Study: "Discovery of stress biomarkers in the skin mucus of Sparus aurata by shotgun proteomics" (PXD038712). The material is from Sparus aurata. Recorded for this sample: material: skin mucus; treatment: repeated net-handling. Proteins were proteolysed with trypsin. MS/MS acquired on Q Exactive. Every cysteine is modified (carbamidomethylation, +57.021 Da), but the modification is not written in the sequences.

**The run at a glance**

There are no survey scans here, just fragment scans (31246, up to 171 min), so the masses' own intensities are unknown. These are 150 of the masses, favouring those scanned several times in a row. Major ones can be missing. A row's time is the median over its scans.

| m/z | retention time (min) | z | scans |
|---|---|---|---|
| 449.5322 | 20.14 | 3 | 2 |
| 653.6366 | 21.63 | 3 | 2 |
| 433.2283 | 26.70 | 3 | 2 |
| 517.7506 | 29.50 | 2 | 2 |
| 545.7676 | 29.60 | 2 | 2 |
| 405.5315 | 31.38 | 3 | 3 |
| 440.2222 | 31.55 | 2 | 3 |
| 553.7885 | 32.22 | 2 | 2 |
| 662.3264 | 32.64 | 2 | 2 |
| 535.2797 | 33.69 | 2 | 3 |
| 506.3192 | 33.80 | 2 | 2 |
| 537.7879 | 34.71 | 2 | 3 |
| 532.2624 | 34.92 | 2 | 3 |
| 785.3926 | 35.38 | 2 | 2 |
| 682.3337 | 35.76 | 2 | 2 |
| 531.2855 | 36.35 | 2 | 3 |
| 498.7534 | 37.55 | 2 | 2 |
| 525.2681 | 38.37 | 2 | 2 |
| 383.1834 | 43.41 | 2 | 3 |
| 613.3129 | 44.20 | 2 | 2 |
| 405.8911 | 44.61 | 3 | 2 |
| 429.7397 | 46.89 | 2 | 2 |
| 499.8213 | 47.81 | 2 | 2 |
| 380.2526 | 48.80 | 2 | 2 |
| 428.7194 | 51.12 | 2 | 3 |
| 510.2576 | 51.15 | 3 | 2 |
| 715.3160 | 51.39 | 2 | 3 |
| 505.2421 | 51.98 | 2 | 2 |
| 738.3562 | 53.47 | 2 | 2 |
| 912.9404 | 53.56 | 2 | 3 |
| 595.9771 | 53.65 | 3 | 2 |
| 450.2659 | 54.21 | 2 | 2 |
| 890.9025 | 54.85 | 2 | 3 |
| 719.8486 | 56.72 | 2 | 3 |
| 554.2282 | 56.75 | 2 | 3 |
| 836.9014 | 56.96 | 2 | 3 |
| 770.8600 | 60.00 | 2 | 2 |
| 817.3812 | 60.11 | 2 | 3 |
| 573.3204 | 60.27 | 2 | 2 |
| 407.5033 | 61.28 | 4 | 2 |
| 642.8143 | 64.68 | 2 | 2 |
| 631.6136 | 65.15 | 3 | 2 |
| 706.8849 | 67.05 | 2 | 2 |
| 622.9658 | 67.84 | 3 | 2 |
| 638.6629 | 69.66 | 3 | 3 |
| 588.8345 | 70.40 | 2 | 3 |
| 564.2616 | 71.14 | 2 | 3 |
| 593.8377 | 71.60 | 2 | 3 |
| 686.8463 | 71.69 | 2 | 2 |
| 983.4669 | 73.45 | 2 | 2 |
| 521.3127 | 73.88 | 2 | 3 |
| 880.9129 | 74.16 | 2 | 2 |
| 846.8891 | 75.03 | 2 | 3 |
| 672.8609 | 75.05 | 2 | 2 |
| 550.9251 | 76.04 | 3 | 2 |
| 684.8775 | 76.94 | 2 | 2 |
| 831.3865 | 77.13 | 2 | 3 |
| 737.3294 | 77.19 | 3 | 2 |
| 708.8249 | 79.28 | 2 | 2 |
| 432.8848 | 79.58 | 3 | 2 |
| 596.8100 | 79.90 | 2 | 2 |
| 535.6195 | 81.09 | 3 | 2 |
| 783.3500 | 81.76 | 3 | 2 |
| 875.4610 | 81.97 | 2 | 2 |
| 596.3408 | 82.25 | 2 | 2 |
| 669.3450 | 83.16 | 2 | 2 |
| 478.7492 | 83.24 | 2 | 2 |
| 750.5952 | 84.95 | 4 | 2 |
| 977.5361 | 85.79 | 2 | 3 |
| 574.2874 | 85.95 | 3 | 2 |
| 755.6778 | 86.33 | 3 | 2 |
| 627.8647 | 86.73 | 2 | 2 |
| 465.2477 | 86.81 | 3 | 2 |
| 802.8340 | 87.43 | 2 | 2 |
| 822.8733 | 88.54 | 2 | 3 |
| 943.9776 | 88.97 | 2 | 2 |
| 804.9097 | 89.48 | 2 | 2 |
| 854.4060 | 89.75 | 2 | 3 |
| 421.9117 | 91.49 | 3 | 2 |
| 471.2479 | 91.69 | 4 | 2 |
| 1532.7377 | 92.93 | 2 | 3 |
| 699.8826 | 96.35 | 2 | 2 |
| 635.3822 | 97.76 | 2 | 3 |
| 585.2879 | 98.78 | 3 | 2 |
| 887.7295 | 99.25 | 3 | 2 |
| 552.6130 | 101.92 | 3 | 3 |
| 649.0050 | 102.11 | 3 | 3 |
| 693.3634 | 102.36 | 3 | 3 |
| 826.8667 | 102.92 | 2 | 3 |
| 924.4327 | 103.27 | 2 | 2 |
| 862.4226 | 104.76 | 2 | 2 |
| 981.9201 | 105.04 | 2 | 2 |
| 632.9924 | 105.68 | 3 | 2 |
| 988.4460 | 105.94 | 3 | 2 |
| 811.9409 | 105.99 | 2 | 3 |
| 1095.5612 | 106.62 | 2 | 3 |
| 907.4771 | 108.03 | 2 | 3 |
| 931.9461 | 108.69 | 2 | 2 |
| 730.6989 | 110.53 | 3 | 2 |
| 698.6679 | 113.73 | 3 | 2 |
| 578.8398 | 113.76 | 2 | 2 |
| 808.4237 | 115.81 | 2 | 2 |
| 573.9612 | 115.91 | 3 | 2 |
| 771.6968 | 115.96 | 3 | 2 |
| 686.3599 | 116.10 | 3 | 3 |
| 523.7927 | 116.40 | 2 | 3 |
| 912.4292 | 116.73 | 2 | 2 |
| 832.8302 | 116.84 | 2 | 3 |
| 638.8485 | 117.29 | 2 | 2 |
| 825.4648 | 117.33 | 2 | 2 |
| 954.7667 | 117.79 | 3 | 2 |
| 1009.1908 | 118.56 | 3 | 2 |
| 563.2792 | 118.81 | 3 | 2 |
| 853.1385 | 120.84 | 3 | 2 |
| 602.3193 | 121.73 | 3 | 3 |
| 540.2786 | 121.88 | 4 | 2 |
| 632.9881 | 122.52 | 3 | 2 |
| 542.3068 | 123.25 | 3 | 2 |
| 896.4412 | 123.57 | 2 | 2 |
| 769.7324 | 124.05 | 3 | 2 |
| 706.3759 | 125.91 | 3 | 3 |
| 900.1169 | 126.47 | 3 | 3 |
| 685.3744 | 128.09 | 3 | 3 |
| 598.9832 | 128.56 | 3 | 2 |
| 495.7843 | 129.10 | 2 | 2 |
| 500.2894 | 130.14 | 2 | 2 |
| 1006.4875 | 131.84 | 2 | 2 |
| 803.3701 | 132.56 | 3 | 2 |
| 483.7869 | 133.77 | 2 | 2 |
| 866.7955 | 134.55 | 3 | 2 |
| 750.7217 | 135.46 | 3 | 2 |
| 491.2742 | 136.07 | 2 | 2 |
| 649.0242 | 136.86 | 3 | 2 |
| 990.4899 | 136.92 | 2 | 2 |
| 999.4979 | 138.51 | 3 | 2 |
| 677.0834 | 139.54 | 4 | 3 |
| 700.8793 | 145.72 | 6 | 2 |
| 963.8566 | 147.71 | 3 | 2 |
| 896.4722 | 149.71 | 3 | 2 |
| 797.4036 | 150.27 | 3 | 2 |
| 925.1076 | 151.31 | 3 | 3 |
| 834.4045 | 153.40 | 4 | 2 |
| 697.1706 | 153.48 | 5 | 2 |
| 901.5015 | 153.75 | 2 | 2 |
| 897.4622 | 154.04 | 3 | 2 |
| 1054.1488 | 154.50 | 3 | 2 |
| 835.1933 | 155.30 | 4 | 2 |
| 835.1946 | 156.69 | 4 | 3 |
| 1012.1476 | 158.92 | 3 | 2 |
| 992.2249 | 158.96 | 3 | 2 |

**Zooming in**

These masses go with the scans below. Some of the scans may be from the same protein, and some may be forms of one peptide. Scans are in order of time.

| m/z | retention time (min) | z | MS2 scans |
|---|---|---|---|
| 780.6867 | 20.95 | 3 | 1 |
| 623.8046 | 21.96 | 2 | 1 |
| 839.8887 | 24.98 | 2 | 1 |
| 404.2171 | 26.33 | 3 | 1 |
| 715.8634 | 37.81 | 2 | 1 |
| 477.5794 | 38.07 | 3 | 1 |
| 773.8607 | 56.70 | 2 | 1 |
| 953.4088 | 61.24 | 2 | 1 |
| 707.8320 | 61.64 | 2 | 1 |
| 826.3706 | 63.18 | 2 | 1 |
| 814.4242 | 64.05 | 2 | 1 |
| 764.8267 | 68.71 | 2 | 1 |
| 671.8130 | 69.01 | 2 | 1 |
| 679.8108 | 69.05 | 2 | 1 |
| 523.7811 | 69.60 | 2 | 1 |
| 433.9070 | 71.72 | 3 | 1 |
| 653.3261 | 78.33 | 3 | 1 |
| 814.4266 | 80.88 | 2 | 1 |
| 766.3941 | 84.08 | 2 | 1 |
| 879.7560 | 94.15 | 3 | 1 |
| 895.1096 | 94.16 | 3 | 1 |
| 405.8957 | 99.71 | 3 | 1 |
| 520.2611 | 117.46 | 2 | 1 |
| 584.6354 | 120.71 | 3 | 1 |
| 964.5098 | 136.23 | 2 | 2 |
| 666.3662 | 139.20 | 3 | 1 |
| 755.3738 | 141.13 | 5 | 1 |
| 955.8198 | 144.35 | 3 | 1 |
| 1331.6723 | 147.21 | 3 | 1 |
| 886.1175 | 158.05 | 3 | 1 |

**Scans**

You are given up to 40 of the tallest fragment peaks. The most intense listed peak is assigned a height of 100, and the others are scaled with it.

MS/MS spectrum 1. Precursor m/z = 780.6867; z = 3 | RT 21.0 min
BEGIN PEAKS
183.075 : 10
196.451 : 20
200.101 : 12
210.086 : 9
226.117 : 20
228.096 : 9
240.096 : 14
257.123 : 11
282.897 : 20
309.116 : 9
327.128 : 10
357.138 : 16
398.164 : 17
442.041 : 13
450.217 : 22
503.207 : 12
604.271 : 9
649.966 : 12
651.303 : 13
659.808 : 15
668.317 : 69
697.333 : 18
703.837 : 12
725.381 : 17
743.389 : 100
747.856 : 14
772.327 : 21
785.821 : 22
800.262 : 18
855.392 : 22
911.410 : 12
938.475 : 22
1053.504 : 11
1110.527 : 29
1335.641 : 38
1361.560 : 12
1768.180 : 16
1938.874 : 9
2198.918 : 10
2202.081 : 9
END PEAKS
Annotated peaks:
697.333 y6
938.475 y8
1053.504 y9
1110.527 y10
1335.641 y12
668.317 y12²⁺
703.837 y13²⁺
855.392 y16²⁺
503.207 b5
659.808 y12-NH3²⁺
228.096 b3-H2O
357.138 b4-H2O
398.164 internal-PQGD
Possible sequences:
  GTSEQQTDSAPQGDLQNQGNHK, fairly confident
From: Microtubule-associated protein futsch-like (LOC115570066, A0A671YP83)

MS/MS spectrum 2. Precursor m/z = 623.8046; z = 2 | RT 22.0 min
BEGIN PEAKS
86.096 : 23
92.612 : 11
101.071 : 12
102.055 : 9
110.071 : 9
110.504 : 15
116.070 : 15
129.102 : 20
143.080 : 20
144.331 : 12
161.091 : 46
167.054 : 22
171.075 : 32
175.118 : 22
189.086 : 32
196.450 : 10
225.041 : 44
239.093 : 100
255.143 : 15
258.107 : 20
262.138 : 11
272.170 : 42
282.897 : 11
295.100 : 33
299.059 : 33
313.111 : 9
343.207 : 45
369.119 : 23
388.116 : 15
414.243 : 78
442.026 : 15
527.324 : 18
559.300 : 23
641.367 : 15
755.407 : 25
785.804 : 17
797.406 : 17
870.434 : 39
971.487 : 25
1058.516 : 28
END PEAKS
Annotated peaks:
175.118 y1
272.170 y2
343.207 y3
414.243 y4
527.324 y5
641.367 y6
755.407 y7
870.434 y8
971.487 y9
1058.516 y10
189.086 b2
255.143 y2-NH3
171.075 b2-H2O
258.107 b3-H2O
161.091 a2
143.080 internal-AA
86.096 imm(L/I)
Possible sequences:
  TSSTDNNIAAPR, confident
From: Calcium/calmodulin-dependent protein kinase 1Da (CAMK1D, A0A671XL04)

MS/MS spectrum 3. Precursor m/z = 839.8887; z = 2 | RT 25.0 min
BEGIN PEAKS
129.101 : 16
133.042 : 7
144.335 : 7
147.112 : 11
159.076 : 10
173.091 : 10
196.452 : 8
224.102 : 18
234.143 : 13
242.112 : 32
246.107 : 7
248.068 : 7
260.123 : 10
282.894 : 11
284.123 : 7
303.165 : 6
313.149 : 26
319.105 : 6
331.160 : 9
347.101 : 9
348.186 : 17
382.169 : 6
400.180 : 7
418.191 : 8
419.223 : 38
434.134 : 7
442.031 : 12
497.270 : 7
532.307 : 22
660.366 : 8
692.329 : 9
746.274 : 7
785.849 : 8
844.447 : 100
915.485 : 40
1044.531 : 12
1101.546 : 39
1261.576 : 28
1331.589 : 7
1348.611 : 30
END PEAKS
Annotated peaks:
147.112 y1
234.143 y2
348.186 y3
419.223 y4
532.307 y5
660.366 y6
844.447 y8
915.485 y9
1044.531 y10
1101.546 y11
1261.576 y12
1348.611 y13
173.091 b2
260.123 b3
331.160 b4
418.191 b5
1331.589 b14
129.101 y1-H2O
242.112 b3-H2O
313.149 b4-H2O
400.180 b5-H2O
746.274 b8-H2O
303.165 a4
159.076 internal-SA
246.107 internal-SAS
248.068 internal-SC
319.105 internal-ASC
347.101 internal-CGE
434.134 internal-SCGE
497.270 internal-PSQIA
133.042 imm(C(cam))
Possible sequences:
  ATSASCGEAPSQIANSK, confident
From: Microtubule-associated protein futsch-like (LOC115570066, A0A671YP83)

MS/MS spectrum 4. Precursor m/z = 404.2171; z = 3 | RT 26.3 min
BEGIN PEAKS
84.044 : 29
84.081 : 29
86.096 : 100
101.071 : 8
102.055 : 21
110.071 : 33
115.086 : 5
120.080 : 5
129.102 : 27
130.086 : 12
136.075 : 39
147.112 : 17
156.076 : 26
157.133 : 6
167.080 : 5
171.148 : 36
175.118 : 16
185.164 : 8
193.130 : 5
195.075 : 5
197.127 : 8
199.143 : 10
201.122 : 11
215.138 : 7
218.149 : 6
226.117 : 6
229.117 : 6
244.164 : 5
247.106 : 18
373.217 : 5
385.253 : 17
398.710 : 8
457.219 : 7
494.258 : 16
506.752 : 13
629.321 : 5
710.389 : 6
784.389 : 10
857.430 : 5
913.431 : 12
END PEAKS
Annotated peaks:
156.076 y1
784.389 y6
913.431 y7
457.219 y7²⁺
506.752 y8²⁺
199.143 b2
398.710 b7-NH3²⁺
171.148 a2
201.122 internal-VE-CO
229.117 internal-VE
84.044 imm(E-H2O)
86.096 imm(L/I)
102.055 imm(E)
110.071 imm(H)
Possible sequences:
  VVVEETREIH, fairly confident
From: Desmoglein-2-like (LOC115592030, A0A671UTJ2)

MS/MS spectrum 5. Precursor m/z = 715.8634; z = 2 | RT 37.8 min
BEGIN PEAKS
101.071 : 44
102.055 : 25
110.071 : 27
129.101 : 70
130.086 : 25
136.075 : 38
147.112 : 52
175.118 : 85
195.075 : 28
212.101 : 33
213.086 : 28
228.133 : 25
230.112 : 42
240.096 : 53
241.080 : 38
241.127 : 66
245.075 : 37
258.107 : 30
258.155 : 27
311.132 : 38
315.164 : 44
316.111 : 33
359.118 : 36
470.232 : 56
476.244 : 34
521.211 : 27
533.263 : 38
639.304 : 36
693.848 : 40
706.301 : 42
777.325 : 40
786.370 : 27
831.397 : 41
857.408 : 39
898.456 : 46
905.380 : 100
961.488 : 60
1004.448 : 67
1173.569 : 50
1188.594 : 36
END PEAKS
Annotated peaks:
175.118 y1
533.263 y4
961.488 y8
1173.569 y10
258.155 b2
470.232 b4
898.456 b8
241.127 b2-NH3
101.071 imm(Q)
102.055 imm(E)
Possible sequences:
  TRPDLLSDETQR, fairly confident
From: Rho guanine nucleotide exchange factor (GEF) 1 (arhgef1, A0A671WCT3)
Apparently also in the isolation window: QEADEAFYNSQK, charge 2, m/z 715.31; its peaks: y1 147.112, b2 258.107, y4 476.244, y5 639.304, y6 786.370, y7 857.408

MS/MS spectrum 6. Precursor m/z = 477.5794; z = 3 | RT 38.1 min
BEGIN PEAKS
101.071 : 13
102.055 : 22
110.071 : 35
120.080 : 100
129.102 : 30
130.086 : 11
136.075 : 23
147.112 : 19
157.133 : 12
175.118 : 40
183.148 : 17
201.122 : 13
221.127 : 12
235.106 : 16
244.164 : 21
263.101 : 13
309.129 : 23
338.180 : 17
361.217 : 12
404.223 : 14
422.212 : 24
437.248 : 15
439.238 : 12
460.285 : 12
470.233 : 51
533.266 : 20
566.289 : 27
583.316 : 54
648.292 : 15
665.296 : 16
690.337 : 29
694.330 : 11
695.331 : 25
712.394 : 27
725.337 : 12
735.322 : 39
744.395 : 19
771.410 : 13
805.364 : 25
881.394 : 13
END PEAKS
The same neutral mass as scan 5, in a different charge state and at about the same time. The peaks in common include scan 5's b4, y1 and y4.
Annotated peaks:
175.118 y1
404.223 y3
533.266 y4
648.292 y5
735.322 y6
470.233 b4
583.316 b5
338.180 b3-NH3
566.289 b5-NH3
101.071 imm(Q)
102.055 imm(E)
Possible sequences:
  TRPDLLSDETQR, confident
From: Rho guanine nucleotide exchange factor (GEF) 1 (arhgef1, A0A671WCT3)
Apparently also in the isolation window: FDDDVVSR, charge 2, m/z 476.72; its peaks: b2 263.101, y3 361.217, y4 460.285, y6 690.337, y7 805.364

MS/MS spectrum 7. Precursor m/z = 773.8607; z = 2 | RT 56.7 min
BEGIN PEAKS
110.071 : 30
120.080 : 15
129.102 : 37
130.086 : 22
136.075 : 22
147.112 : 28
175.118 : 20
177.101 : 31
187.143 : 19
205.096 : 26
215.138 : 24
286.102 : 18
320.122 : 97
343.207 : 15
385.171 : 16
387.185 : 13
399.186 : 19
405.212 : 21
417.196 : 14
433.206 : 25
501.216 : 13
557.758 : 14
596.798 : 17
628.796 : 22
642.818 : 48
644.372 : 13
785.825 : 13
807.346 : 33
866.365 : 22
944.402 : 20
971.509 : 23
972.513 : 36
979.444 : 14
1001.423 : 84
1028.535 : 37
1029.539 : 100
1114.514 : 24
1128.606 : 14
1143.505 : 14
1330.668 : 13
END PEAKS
Annotated peaks:
147.112 y1
807.346 y7
944.402 y8
1001.423 y9
501.216 y9²⁺
1114.514 y10
557.758 y10²⁺
205.096 b2
320.122 b3
433.206 b4
1143.505 b11
129.102 y1-H2O
130.086 y1-NH3
387.185 y3-NH3
177.101 a2
405.212 a4
110.071 imm(H)
120.080 imm(F)
Possible sequences:
  GFDLIGHSNSDQEK, confident
From: Rho guanine nucleotide exchange factor (GEF) 1 (arhgef1, A0A671WCT3)
Apparently also in the isolation window: ITDSVGPTETSIAPR, charge 2, m/z 772.40; its peaks: y1 175.118, b2 215.138, y3 343.207, b4 417.196, y6 644.372, y9 971.509, y10 1028.535

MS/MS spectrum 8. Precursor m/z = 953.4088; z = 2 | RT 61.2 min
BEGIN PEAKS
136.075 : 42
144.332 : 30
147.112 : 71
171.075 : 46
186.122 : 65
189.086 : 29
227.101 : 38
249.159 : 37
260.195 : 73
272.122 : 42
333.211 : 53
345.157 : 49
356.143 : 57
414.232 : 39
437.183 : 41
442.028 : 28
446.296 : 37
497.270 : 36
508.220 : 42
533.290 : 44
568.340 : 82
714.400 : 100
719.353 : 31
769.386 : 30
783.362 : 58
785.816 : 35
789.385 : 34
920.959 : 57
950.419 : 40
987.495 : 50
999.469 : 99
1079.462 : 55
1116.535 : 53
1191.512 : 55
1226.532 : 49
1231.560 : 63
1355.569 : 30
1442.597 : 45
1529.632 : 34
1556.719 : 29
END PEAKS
Annotated peaks:
147.112 y1
260.195 y2
533.290 y5
719.353 y7
950.419 y9
1079.462 y10
1226.532 y11
1355.569 y12
1442.597 y13
1529.632 y14
189.086 b2
171.075 b2-H2O
272.122 b3-H2O
Possible sequences:
  STTSSSEFECAADGSELK, confident
From: Microtubule-associated protein futsch-like (LOC115570066, A0A671YP83)
Apparently also in the isolation window: GKVEM(+15.99)IDEGSEPEEVIK, charge 2, m/z 952.96; its peaks: b2 186.122, b4 414.232, y6 714.400, y9 987.495, y10 1116.535, b11 1191.512, y11 1231.560

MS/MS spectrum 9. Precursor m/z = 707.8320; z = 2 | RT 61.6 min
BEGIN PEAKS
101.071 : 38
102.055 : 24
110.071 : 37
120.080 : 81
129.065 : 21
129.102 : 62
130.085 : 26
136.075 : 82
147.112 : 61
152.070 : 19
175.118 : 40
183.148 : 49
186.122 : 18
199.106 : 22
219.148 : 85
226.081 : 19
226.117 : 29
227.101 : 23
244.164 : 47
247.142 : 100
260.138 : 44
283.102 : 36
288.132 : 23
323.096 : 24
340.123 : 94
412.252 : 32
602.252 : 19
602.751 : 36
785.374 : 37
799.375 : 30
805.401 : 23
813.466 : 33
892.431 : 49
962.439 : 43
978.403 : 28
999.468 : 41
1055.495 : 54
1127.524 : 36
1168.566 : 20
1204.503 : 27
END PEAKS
Annotated peaks:
175.118 y1
785.374 y7
999.468 y9
1127.524 y10
288.132 b2
260.138 a2
101.071 imm(Q)
136.075 imm(Y)
Possible sequences:
  TWQDVTTSSAYR, fairly confident
From: Tumor protein D52 (tpd52, A0A671U4S1)

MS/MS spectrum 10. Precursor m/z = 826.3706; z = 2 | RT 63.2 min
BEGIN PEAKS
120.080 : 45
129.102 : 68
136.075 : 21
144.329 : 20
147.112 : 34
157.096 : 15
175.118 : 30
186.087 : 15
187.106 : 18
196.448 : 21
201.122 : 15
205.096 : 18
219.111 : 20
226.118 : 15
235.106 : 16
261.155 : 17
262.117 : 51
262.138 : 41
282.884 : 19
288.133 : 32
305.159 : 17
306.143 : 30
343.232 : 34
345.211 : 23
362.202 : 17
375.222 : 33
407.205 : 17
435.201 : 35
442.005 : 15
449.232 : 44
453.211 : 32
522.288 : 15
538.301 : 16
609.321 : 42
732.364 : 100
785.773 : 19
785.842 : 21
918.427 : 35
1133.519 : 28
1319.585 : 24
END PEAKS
Annotated peaks:
147.112 y1
261.155 y2
362.202 y3
449.232 y4
732.364 y6
918.427 y8
1133.519 y10
1319.585 y12
205.096 b2
262.117 b3
129.102 y1-H2O
186.087 internal-GGA
120.080 imm(F)
Possible sequences:
  FGGAADSQGEPWSTNK, confident
From: Probable cysteine--tRNA ligase, mitochondrial (cars2, A0A671U8D0)

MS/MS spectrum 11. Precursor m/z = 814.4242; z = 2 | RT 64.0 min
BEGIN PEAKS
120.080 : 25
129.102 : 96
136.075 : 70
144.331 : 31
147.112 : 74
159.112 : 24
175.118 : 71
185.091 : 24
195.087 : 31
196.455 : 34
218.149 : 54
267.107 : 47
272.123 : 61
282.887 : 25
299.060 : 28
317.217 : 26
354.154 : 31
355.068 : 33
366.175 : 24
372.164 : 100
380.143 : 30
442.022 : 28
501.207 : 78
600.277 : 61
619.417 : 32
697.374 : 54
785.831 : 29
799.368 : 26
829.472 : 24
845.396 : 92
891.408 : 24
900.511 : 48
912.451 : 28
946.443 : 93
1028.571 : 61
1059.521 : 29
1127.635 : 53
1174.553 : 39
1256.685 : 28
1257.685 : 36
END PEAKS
Annotated peaks:
147.112 y1
218.149 y2
317.217 y3
829.472 y8
900.511 y9
1028.571 y10
1127.635 y11
1256.685 y12
697.374 y13²⁺
372.164 b3
501.207 b4
600.277 b5
799.368 b7
912.451 b8
129.102 y1-H2O
354.154 b3-H2O
267.107 internal-HE
272.123 internal-AAE
366.175 internal-HEV
136.075 imm(Y)
1257.685 y12+i
Possible sequences:
  YAHEVQALQAAEVAK, confident
From: Rho guanine nucleotide exchange factor (GEF) 1 (arhgef1, A0A671WCT3)
Apparently also in the isolation window: STTYDITPEETVDR, charge 2, m/z 813.88; its peaks: y1 175.118, y7 845.396, y8 946.443, y9 1059.521, y10 1174.553

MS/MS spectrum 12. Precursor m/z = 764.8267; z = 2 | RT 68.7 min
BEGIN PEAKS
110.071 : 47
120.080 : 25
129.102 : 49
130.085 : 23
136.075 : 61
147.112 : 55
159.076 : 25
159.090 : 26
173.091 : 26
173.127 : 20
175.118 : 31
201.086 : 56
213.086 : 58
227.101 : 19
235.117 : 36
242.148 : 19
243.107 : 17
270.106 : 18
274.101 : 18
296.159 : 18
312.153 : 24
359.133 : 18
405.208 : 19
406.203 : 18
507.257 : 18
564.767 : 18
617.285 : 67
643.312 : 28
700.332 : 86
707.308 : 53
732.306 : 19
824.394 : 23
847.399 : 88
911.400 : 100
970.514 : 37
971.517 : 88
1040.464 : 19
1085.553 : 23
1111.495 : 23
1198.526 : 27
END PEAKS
Annotated peaks:
175.118 y1
406.203 y4
707.308 y7
911.400 y9
159.076 b2
643.312 y7-CH4SO
700.332 y8-CH4SO
847.399 y9-CH4SO
120.080 imm(F)
159.090 imm(W)
Possible sequences:
  ASTDGWFGPGM(+15.99)SSGR, fairly confident
From: Superoxide dismutase copper/zinc binding domain-containing protein (A0A671W5F9)

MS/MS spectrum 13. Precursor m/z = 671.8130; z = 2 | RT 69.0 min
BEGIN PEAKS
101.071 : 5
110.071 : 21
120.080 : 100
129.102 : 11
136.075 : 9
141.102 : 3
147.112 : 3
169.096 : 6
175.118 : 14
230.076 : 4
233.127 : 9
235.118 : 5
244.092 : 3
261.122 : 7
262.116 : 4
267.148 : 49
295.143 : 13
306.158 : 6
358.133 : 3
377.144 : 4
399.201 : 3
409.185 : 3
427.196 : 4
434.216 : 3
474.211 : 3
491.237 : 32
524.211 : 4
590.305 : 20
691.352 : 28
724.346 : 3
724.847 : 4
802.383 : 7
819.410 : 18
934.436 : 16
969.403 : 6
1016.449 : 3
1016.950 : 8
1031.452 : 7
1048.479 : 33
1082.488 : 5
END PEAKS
Annotated peaks:
175.118 y1
306.158 y2
434.216 y3
491.237 y4
590.305 y5
691.352 y6
819.410 y7
934.436 y8
1048.479 y9
295.143 b2
409.185 b3
524.211 b4
474.211 y4-NH3
802.383 y7-NH3
1031.452 y9-NH3
267.148 a2
230.076 internal-ND
244.092 internal-DQ
262.116 internal-FN
358.133 internal-NDQ
377.144 internal-FND
101.071 imm(Q)
120.080 imm(F)
Possible sequences:
  FFNDQTVGQMR, confident
From: Caspase-3 (CASP3, A0A671VEE6)

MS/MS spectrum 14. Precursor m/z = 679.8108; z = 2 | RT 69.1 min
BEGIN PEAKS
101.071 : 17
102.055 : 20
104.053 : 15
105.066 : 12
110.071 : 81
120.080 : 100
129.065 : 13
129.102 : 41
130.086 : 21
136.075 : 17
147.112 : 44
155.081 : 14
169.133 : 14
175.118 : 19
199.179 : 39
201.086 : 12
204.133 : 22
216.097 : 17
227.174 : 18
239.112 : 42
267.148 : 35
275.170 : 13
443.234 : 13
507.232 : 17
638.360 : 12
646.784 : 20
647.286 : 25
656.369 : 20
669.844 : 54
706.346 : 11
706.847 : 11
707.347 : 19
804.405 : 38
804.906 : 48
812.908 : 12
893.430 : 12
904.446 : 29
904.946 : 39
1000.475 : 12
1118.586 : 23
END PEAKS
Compared with scan 13, this peptide measures about 16.00 Da heavier. The peaks in common include that scan's y1. Moved by the same mass: scan 13's y4 to 507.232, y6 to 707.347.
Annotated peaks:
175.118 y1
507.232 y4
707.347 y6
443.234 y4-CH4SO
1000.475 y9-CH4SO
267.148 a2
101.071 imm(Q)
104.053 imm(M)
120.080 imm(F)
Possible sequences:
  FFNDQTVGQM(+15.99)R, leaning
  HPSSGGELSACTR, doubtful
The evidence is split between these peptides.
From: Caspase-3 (CASP3, A0A671VEE6), if the peptide is right

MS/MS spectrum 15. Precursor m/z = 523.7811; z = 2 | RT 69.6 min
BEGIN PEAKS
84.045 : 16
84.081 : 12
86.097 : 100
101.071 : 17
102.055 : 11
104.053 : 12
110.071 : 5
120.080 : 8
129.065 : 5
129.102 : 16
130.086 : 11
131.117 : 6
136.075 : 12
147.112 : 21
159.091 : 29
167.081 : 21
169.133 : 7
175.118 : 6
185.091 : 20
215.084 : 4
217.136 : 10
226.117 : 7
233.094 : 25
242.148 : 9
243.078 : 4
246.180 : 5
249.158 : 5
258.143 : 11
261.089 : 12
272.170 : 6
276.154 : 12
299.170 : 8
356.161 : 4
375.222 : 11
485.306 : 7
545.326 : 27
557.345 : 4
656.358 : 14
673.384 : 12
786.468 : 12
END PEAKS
Annotated peaks:
147.112 y1
276.154 y2
375.222 y3
545.326 y5
673.384 y6
786.468 y7
261.089 b2
129.102 y1-H2O
130.086 y1-NH3
258.143 y2-H2O
656.358 y6-NH3
243.078 b2-H2O
356.161 b3-H2O
102.055 a1
233.094 a2
242.148 internal-LQ
299.170 internal-LQG
84.045 imm(E-H2O)
84.081 imm(K-NH3)
86.097 imm(L/I)
101.071 imm(Q)
104.053 imm(M)
Possible sequences:
  EMLQGLVEK, confident
From: Neutral alpha-glucosidase AB (GANAB, A0A671WPC5)

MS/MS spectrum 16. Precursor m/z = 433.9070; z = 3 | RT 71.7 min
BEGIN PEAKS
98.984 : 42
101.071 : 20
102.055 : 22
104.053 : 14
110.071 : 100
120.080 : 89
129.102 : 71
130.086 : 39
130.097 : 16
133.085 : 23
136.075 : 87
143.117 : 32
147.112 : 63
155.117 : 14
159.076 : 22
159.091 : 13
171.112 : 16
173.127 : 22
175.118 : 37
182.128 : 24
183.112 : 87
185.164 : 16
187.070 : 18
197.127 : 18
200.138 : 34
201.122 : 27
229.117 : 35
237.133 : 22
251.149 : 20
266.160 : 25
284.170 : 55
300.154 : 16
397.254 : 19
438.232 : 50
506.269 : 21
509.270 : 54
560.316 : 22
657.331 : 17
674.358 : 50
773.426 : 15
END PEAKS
Annotated peaks:
147.112 y1
284.170 y2
397.254 y3
560.316 y4
674.358 y5
773.426 y6
129.102 y1-H2O
130.086 y1-NH3
266.160 y2-H2O
657.331 y5-NH3
438.232 b4-H2O
509.270 b5-H2O
101.071 a1
200.138 a2
143.117 internal-AV-CO
159.076 internal-DA-CO
171.112 internal-AV
187.070 internal-DA
201.122 internal-LD-CO
229.117 internal-LD
251.149 internal-LH
300.154 internal-LDA
110.071 imm(H)
136.075 imm(Y)
Possible sequences:
  QVLDAVNYLHK, confident
From: Calcium/calmodulin-dependent protein kinase 1Da (CAMK1D, A0A671XL04)

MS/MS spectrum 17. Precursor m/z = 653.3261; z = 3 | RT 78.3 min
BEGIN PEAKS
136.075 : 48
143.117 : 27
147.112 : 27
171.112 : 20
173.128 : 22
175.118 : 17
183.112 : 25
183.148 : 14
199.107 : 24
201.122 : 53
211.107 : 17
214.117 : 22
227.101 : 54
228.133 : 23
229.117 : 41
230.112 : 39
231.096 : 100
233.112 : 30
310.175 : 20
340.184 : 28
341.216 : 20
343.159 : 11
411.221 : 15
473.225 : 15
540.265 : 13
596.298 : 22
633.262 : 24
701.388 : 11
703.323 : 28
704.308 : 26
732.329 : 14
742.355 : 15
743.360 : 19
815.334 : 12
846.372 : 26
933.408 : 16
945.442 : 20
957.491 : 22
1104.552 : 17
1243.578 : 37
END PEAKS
Annotated peaks:
147.112 y1
310.175 y2
540.265 y4
703.323 y5
945.442 y7
473.225 y7²⁺
1243.578 y10
229.117 b2
343.159 y5-H2O²⁺
211.107 b2-H2O
201.122 a2
136.075 imm(Y)
Possible sequences:
  LDTSGLKPSNELYTEYK, fairly confident
From: Rho guanine nucleotide exchange factor (GEF) 1 (arhgef1, A0A671WCT3)

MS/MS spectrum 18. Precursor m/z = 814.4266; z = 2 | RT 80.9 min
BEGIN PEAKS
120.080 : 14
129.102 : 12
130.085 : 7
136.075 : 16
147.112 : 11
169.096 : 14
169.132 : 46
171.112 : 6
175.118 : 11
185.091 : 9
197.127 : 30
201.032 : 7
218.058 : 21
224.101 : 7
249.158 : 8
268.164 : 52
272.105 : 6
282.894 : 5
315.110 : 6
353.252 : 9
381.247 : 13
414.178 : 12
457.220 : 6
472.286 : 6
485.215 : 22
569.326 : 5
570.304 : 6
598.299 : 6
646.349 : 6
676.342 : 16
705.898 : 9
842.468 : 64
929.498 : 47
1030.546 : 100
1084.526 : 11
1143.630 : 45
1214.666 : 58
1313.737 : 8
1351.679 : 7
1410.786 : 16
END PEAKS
Annotated peaks:
175.118 y1
1084.526 y9
1351.679 y12
676.342 y12²⁺
249.158 a2
136.075 imm(Y)
Possible sequences:
  LYPAVNEEETPLPR, tentative
  HFRPVMESRIAER, doubtful
The evidence is split between these peptides.
From: RAN binding protein 10 (RANBP10, A0A671UW43), if the peptide is right

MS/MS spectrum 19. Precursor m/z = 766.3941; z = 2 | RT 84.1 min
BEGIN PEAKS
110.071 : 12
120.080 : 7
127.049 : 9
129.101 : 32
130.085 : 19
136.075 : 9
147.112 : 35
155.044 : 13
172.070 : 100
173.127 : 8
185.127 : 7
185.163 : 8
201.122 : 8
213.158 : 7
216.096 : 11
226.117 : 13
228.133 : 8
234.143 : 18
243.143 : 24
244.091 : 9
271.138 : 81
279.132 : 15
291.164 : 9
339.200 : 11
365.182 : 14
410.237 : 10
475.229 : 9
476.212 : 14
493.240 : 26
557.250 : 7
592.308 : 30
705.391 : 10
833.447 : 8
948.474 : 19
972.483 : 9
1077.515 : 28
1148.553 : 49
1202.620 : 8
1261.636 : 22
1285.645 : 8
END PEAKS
Annotated peaks:
147.112 y1
234.143 y2
365.182 y3
493.240 y4
592.308 y5
705.391 y6
833.447 y7
948.474 y8
1077.515 y9
1148.553 y10
1261.636 y11
172.070 b2
271.138 b3
129.101 y1-H2O
130.085 y1-NH3
475.229 y4-H2O
476.212 y4-NH3
155.044 b2-NH3
243.143 a3
185.127 internal-LA
185.163 internal-VL-CO
213.158 internal-VL
216.096 internal-DQ-CO
228.133 internal-VQ
244.091 internal-DQ
Possible sequences:
  GNVLAEDQIVQMSK, confident
From: Vacuolar-sorting protein SNF8 (SNF8, A0A671WU69)

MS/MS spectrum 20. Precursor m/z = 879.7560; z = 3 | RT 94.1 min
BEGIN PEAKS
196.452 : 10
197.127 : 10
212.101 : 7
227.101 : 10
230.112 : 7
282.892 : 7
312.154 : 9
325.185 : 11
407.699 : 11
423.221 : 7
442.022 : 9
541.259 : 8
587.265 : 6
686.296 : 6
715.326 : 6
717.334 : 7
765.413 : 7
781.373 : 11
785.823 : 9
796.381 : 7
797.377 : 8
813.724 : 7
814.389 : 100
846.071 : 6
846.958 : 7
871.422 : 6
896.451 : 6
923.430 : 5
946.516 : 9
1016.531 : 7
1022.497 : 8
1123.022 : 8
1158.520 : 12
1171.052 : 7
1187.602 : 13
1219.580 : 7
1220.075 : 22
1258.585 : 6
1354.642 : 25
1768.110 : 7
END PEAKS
Annotated peaks:
717.334 y6
814.389 y7
407.699 y7²⁺
1158.520 y10
1354.642 y12
230.112 b2
765.413 b7
896.451 b8
796.381 y7-H2O
212.101 b2-H2O
325.185 b3-H2O
423.221 b4-NH3
197.127 internal-PV
227.101 internal-PE
312.154 internal-PVD
541.259 internal-PVDTQ
587.265 internal-PVMMQ
715.326 internal-PVMMQQ
Possible sequences:
  QTLPEPVMMQQPVDTQPPSQEEK, fairly confident
From: 2',3'-cyclic-nucleotide 3'-phosphodiesterase (cnp, A0A671XM69)

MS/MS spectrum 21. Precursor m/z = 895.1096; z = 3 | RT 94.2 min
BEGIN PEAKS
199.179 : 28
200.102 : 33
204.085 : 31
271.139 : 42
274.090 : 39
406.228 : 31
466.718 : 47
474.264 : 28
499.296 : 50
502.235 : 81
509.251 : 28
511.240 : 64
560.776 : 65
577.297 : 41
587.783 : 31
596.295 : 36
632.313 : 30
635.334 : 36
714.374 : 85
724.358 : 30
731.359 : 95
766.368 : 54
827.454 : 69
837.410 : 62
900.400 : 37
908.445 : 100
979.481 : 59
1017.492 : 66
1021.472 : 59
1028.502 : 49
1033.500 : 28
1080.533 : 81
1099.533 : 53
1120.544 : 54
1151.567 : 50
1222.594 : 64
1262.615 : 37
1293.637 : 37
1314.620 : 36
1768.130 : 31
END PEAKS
Annotated peaks:
406.228 y4
635.334 y6
766.368 y7
837.410 y8
908.445 y9
979.481 y10
1080.533 y11
1151.567 y12
1222.594 y13
1293.637 y14
271.139 b3
1021.472 b10
511.240 b10²⁺
1120.544 b11
560.776 b11²⁺
596.295 b12²⁺
1262.615 b13
731.359 b15²⁺
466.718 b9-H2O²⁺
502.235 b10-H2O²⁺
587.783 b12-NH3²⁺
200.102 internal-AQ
Possible sequences:
  AAQHQANQTAVAAQAAATAAAMTQSTAK, confident
From: Muscleblind-like splicing regulator 2 (MBNL2, A0A671WPT2)

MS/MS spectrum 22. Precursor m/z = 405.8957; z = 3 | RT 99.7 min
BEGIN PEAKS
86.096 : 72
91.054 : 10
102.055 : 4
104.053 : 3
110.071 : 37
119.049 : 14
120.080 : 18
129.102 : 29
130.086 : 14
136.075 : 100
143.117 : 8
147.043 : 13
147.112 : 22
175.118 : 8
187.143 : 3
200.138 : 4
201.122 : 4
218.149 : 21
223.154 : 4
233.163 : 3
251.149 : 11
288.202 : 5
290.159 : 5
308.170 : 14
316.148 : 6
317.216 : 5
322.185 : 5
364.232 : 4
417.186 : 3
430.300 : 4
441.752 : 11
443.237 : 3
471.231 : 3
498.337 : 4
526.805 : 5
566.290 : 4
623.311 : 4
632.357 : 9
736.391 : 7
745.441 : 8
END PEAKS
Annotated peaks:
147.112 y1
218.149 y2
317.216 y3
430.300 y4
632.357 y6
745.441 y7
441.752 y8²⁺
526.805 y10²⁺
471.231 b4
129.102 y1-H2O
130.086 y1-NH3
200.138 y2-H2O
201.122 y2-NH3
308.170 y6-NH3²⁺
443.237 a4
223.154 internal-LH-CO
251.149 internal-LH
316.148 internal-LSD
364.232 internal-LHL
86.096 imm(L/I)
110.071 imm(H)
136.075 imm(Y)
Possible sequences:
  YGLHLSDLVAK, confident
From: Regulator of G protein signaling 12a (LOC115589700, A0A671WAI7)

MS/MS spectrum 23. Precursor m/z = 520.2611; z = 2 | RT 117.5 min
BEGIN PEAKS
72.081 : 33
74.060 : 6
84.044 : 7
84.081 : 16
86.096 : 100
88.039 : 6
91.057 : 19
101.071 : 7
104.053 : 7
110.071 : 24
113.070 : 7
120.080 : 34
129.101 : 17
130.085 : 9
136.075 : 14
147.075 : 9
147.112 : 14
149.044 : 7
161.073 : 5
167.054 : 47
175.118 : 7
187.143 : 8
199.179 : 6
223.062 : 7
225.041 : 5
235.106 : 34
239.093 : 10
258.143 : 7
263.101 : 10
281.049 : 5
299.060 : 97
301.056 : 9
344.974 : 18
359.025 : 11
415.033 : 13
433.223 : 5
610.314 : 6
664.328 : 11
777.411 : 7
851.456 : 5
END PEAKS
Annotated peaks:
147.112 y1
664.328 y6
777.411 y7
263.101 b2
129.101 y1-H2O
130.085 y1-NH3
258.143 y2-H2O
88.039 a1
235.106 a2
84.044 imm(E-H2O)
84.081 imm(K-NH3)
86.096 imm(L/I)
104.053 imm(M)
120.080 imm(F)
Possible sequences:
  DFIGSLMEK, fairly confident
From: Calcium/calmodulin-dependent protein kinase 1Da (CAMK1D, A0A671XL04)

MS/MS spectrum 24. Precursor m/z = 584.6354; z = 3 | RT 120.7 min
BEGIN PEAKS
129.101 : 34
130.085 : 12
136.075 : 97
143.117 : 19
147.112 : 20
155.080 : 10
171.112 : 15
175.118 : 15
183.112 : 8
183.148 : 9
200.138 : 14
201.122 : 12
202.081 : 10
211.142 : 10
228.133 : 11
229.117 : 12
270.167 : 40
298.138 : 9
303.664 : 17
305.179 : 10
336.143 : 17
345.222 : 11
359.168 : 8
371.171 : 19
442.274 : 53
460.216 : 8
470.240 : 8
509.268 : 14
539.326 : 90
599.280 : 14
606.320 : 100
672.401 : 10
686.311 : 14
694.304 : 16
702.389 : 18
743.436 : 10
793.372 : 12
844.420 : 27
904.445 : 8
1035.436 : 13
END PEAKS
Annotated peaks:
147.112 y1
305.179 y3
509.268 y5
606.320 y6
303.664 y6²⁺
171.112 b2
129.101 y1-H2O
130.085 y1-NH3
200.138 y2-H2O
201.122 y2-NH3
143.117 a2
460.216 internal-PGFSA
Possible sequences:
  VALNFESASNLPGFSAK, fairly confident
From: Caspase-3 (CASP3, A0A671VEE6)

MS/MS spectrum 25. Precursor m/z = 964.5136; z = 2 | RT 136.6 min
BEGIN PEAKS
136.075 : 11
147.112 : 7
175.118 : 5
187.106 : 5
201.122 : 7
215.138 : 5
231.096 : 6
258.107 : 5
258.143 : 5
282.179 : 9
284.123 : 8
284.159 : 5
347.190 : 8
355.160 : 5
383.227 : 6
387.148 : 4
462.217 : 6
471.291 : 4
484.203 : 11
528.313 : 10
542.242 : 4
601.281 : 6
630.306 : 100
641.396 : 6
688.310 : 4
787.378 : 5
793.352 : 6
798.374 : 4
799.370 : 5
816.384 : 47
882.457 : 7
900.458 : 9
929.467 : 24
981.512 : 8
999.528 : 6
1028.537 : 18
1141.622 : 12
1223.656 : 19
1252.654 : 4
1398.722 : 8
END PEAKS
Annotated peaks:
147.112 y1
347.190 y3
462.217 y4
630.306 y6
816.384 y7
929.467 y8
1028.537 y9
1141.622 y10
1398.722 y12
187.106 b2
787.378 b7
900.458 b8
999.528 b9
258.143 y2-H2O
798.374 y7-H2O
1252.654 y11-NH3
282.179 b3-H2O
383.227 b4-H2O
882.457 b8-H2O
981.512 b9-H2O
201.122 internal-SL
215.138 internal-LT
231.096 internal-TE
258.107 internal-EQ
284.123 internal-PAD
355.160 internal-PADA
387.148 internal-EEQ
484.203 internal-PADAE
Possible sequences:
  VSLTEEQLVLWPADAEK, fairly confident
From: 2',3'-cyclic-nucleotide 3'-phosphodiesterase (cnp, A0A671XM69)

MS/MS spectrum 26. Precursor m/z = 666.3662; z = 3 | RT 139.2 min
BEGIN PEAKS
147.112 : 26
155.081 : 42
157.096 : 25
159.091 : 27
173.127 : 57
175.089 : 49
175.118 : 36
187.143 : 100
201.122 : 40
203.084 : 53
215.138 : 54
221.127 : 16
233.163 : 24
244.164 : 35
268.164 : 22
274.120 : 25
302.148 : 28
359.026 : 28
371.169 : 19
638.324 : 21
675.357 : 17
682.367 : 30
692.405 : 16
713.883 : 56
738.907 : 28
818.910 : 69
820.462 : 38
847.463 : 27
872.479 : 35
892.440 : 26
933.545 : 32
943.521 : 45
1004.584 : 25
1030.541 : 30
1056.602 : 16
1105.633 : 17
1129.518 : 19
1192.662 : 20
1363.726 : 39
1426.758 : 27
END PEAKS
Annotated peaks:
147.112 y1
244.164 y2
872.479 y8
943.521 y9
1056.602 y10
1426.758 y13
713.883 y13²⁺
847.463 y16²⁺
157.096 b2
268.164 internal-PGI
302.148 internal-FPG
371.169 internal-PSW
638.324 internal-PGIPSW
159.091 imm(W)
Possible sequences:
  GVFPGIPSWIAGNTEVKPK, fairly confident
From: Rho guanine nucleotide exchange factor (GEF) 1 (arhgef1, A0A671WCT3)
Apparently also in the isolation window: MAATFIGNSTAIQELFKR, charge 3, m/z 666.69; its peaks: y1 175.118, b2 203.084, b3 274.120, y5 692.405, y6 820.462, y7 933.545, y8 1004.584, y9 1105.633, y10 1192.662, y12 1363.726

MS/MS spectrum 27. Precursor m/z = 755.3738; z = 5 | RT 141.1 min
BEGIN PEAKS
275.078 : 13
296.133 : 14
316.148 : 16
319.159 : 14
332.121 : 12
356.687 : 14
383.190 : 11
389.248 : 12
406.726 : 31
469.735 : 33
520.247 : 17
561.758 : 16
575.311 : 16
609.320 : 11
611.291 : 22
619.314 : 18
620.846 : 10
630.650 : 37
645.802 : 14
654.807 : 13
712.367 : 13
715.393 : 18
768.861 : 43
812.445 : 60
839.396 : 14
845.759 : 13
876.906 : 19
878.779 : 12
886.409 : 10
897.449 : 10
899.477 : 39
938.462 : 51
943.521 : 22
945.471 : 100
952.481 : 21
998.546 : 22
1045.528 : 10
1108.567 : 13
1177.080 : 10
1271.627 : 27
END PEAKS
Annotated peaks:
389.248 y3
575.311 y5
712.367 y6
356.687 y6²⁺
938.462 y8
469.735 y8²⁺
1108.567 y10
1271.627 y11
945.471 y17²⁺
630.650 y17³⁺
1045.528 y19²⁺
296.133 b3
561.758 b12²⁺
611.291 b13²⁺
654.807 b14²⁺
768.861 b16²⁺
645.802 b14-H2O²⁺
876.906 b18-H2O²⁺
316.148 internal-SLD
383.190 internal-PGVE
520.247 internal-PGVEH
619.314 internal-PGVEHV
Possible sequences:
  SHADSKPSGPSAVSLDFSLPGVEHVYGIPEHADTLR, fairly confident
From: Neutral alpha-glucosidase AB (GANAB, A0A671WPC5)

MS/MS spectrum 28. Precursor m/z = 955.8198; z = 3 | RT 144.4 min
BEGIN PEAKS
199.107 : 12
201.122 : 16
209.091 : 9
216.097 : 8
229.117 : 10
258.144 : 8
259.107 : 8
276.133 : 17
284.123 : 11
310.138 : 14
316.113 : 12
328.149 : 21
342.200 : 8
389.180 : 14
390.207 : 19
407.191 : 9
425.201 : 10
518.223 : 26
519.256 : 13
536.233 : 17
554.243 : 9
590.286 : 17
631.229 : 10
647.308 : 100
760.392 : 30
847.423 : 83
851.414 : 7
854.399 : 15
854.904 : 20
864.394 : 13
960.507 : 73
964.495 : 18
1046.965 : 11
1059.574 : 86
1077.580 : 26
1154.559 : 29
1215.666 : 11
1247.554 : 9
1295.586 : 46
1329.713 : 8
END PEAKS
Annotated peaks:
390.207 y3
590.286 y5
647.308 y6
760.392 y7
847.423 y8
960.507 y9
1059.574 y10
1215.666 y12
1329.713 y13
425.201 b4
554.243 b5
851.414 b8
964.495 b9
1077.580 b10
209.091 b2-H2O
407.191 b4-H2O
536.233 b5-H2O
199.107 a2
201.122 internal-LS
216.097 internal-SQ
258.144 internal-SLG
310.138 internal-PTE-H2O
328.149 internal-PTE
Possible sequences:
  EPPTEPLSLLSQDENGVVLSLGAESQR, confident
From: Neutral alpha-glucosidase AB (GANAB, A0A671WPC5)

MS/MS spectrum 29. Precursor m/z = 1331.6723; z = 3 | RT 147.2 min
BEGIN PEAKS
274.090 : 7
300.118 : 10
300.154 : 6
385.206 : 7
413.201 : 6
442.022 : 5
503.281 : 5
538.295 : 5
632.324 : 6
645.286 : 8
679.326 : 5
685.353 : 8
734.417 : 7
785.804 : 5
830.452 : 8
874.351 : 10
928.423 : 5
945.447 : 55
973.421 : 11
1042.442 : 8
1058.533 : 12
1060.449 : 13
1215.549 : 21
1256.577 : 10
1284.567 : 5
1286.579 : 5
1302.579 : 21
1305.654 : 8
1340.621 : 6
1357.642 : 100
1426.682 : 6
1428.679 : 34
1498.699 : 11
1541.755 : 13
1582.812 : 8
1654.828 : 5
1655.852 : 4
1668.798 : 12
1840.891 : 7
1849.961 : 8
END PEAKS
Annotated peaks:
503.281 y4
632.324 y5
945.447 y8
1058.533 y9
1357.642 y12
679.326 y12²⁺
1428.679 y13
1541.755 y14
1840.891 y17
685.353 b6
1215.549 b12
1302.579 b13
1498.699 b15
1668.798 b17
928.423 y8-NH3
1340.621 y12-NH3
1284.567 b13-H2O
300.118 internal-PSD
300.154 internal-GEL
413.201 internal-PSDI
645.286 internal-PPTFSD
Possible sequences:
  LEPPTFSDGGDVSPVGLGGGLTVGELLAPSDIPSEENLEK, fairly confident
From: Rho guanine nucleotide exchange factor (GEF) 1 (arhgef1, A0A671WCT3)

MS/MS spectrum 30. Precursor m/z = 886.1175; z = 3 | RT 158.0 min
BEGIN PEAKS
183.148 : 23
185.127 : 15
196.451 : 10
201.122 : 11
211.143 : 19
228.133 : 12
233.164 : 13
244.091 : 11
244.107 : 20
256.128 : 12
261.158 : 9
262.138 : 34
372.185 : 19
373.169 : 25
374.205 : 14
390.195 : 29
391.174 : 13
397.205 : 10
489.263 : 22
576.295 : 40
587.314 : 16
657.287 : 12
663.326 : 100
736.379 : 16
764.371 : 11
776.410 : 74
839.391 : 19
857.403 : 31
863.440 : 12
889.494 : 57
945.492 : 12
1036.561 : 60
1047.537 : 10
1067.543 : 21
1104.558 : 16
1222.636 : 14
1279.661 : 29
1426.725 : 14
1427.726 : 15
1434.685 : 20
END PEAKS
Annotated peaks:
262.138 y2
390.195 y3
489.263 y4
576.295 y5
663.326 y6
776.410 y7
889.494 y8
1036.561 y9
1222.636 y10
1279.661 y11
1426.725 y12
397.205 b4
657.287 b6
857.403 b8
1067.543 b10
1434.685 b13
372.185 y3-H2O
373.169 y3-NH3
839.391 b8-H2O
183.148 internal-PI-CO
201.122 internal-SL
211.143 internal-PI
228.133 internal-VQ
233.164 internal-FL-CO
244.091 internal-QD
244.107 internal-GW
261.158 internal-FL
374.205 internal-PLY
391.174 internal-FGW
764.371 internal-PLYFGW
1427.726 y12+i
Possible sequences:
  GPIEEMSLPLYFGWFLLSSVQDK, confident
From: 2',3'-cyclic-nucleotide 3'-phosphodiesterase (cnp, A0A671XM69)

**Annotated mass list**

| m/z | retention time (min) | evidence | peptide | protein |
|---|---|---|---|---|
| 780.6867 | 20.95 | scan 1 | GTSEQQTDSAPQGDLQNQGNHK | Microtubule-associated protein futsch-like (A0A671YP83) |
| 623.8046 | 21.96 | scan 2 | TSSTDNNIAAPR | CAMK1D |
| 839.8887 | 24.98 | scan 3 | ATSASCGEAPSQIANSK | Microtubule-associated protein futsch-like (A0A671YP83) |
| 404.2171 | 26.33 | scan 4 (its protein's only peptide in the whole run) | VVVEETREIH | Desmoglein-2-like (A0A671UTJ2) (rests on one peptide) |
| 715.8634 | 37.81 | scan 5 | TRPDLLSDETQR | arhgef1 |
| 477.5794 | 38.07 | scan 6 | TRPDLLSDETQR | arhgef1 |
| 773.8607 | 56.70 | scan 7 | GFDLIGHSNSDQEK | arhgef1 |
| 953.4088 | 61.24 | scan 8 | STTSSSEFECAADGSELK | Microtubule-associated protein futsch-like (A0A671YP83) |
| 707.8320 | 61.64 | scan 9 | TWQDVTTSSAYR | tpd52 |
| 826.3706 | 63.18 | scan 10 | FGGAADSQGEPWSTNK | cars2 |
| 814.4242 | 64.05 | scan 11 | YAHEVQALQAAEVAK | arhgef1 |
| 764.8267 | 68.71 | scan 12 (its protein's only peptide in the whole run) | ASTDGWFGPGM(+15.99)SSGR | Superoxide dismutase copper/zinc binding domain-containing protein (A0A671W5F9) (rests on one peptide) |
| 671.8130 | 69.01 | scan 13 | FFNDQTVGQMR | CASP3 |
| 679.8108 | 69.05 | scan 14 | FFNDQTVGQM(+15.99)R (uncertain) | CASP3, if the peptide is right |
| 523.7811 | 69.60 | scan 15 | EMLQGLVEK | GANAB |
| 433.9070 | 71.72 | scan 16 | QVLDAVNYLHK | CAMK1D |
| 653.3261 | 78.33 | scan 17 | LDTSGLKPSNELYTEYK | arhgef1 |
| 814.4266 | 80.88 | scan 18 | LYPAVNEEETPLPR (uncertain) | RANBP10, if the peptide is right |
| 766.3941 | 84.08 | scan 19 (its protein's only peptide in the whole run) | GNVLAEDQIVQMSK | SNF8 (rests on one peptide) |
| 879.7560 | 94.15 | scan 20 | QTLPEPVMMQQPVDTQPPSQEEK | cnp |
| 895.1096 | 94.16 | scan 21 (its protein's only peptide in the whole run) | AAQHQANQTAVAAQAAATAAAMTQSTAK | MBNL2 (rests on one peptide) |
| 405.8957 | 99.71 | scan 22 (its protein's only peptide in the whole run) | YGLHLSDLVAK | Regulator of G protein signaling 12a (A0A671WAI7) (rests on one peptide) |
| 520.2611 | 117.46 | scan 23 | DFIGSLMEK | CAMK1D |
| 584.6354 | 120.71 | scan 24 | VALNFESASNLPGFSAK | CASP3 |
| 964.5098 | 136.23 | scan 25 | VSLTEEQLVLWPADAEK | cnp |
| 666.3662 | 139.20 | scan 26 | GVFPGIPSWIAGNTEVKPK | arhgef1 |
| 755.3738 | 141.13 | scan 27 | SHADSKPSGPSAVSLDFSLPGVEHVYGIPEHADTLR | GANAB |
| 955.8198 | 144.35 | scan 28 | EPPTEPLSLLSQDENGVVLSLGAESQR | GANAB |
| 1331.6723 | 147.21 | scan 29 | LEPPTFSDGGDVSPVGLGGGLTVGELLAPSDIPSEENLEK | arhgef1 |
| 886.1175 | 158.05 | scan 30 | GPIEEMSLPLYFGWFLLSSVQDK | cnp |

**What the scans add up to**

- Scans 1, 3 and 8: 3 peptides of Microtubule-associated protein futsch-like (LOC115570066, A0A671YP83). These scans cover residues 98-114, 238-255 and 563-584 of its 2439 residues.
- Scans 2, 16 and 23: 3 peptides of Calcium/calmodulin-dependent protein kinase 1Da (CAMK1D, A0A671XL04). These scans cover residues 129-139, 256-264 and 379-390 of its 433 residues.
- Scans 5, 6, 7, 11, 17, 26 and 29: 6 peptides of Rho guanine nucleotide exchange factor (GEF) 1 (arhgef1, A0A671WCT3). These scans cover residues 172-183, 185-199, 312-330, 408-447, 771-787 and 978-991 of its 1127 residues.
- Scans 13 and 24: 2 peptides of Caspase-3 (CASP3, A0A671VEE6). These scans cover residues 102-112 and 256-272 of its 290 residues. Scan 14 may belong here too.
- Scans 15, 27 and 28: 3 peptides of Neutral alpha-glucosidase AB (GANAB, A0A671WPC5). These scans cover residues 115-141, 241-276 and 460-468 of its 951 residues.
- Scans 20, 25 and 30: 3 peptides of 2',3'-cyclic-nucleotide 3'-phosphodiesterase (cnp, A0A671XM69). These scans cover residues 167-189, 495-517 and 612-628 of its 734 residues.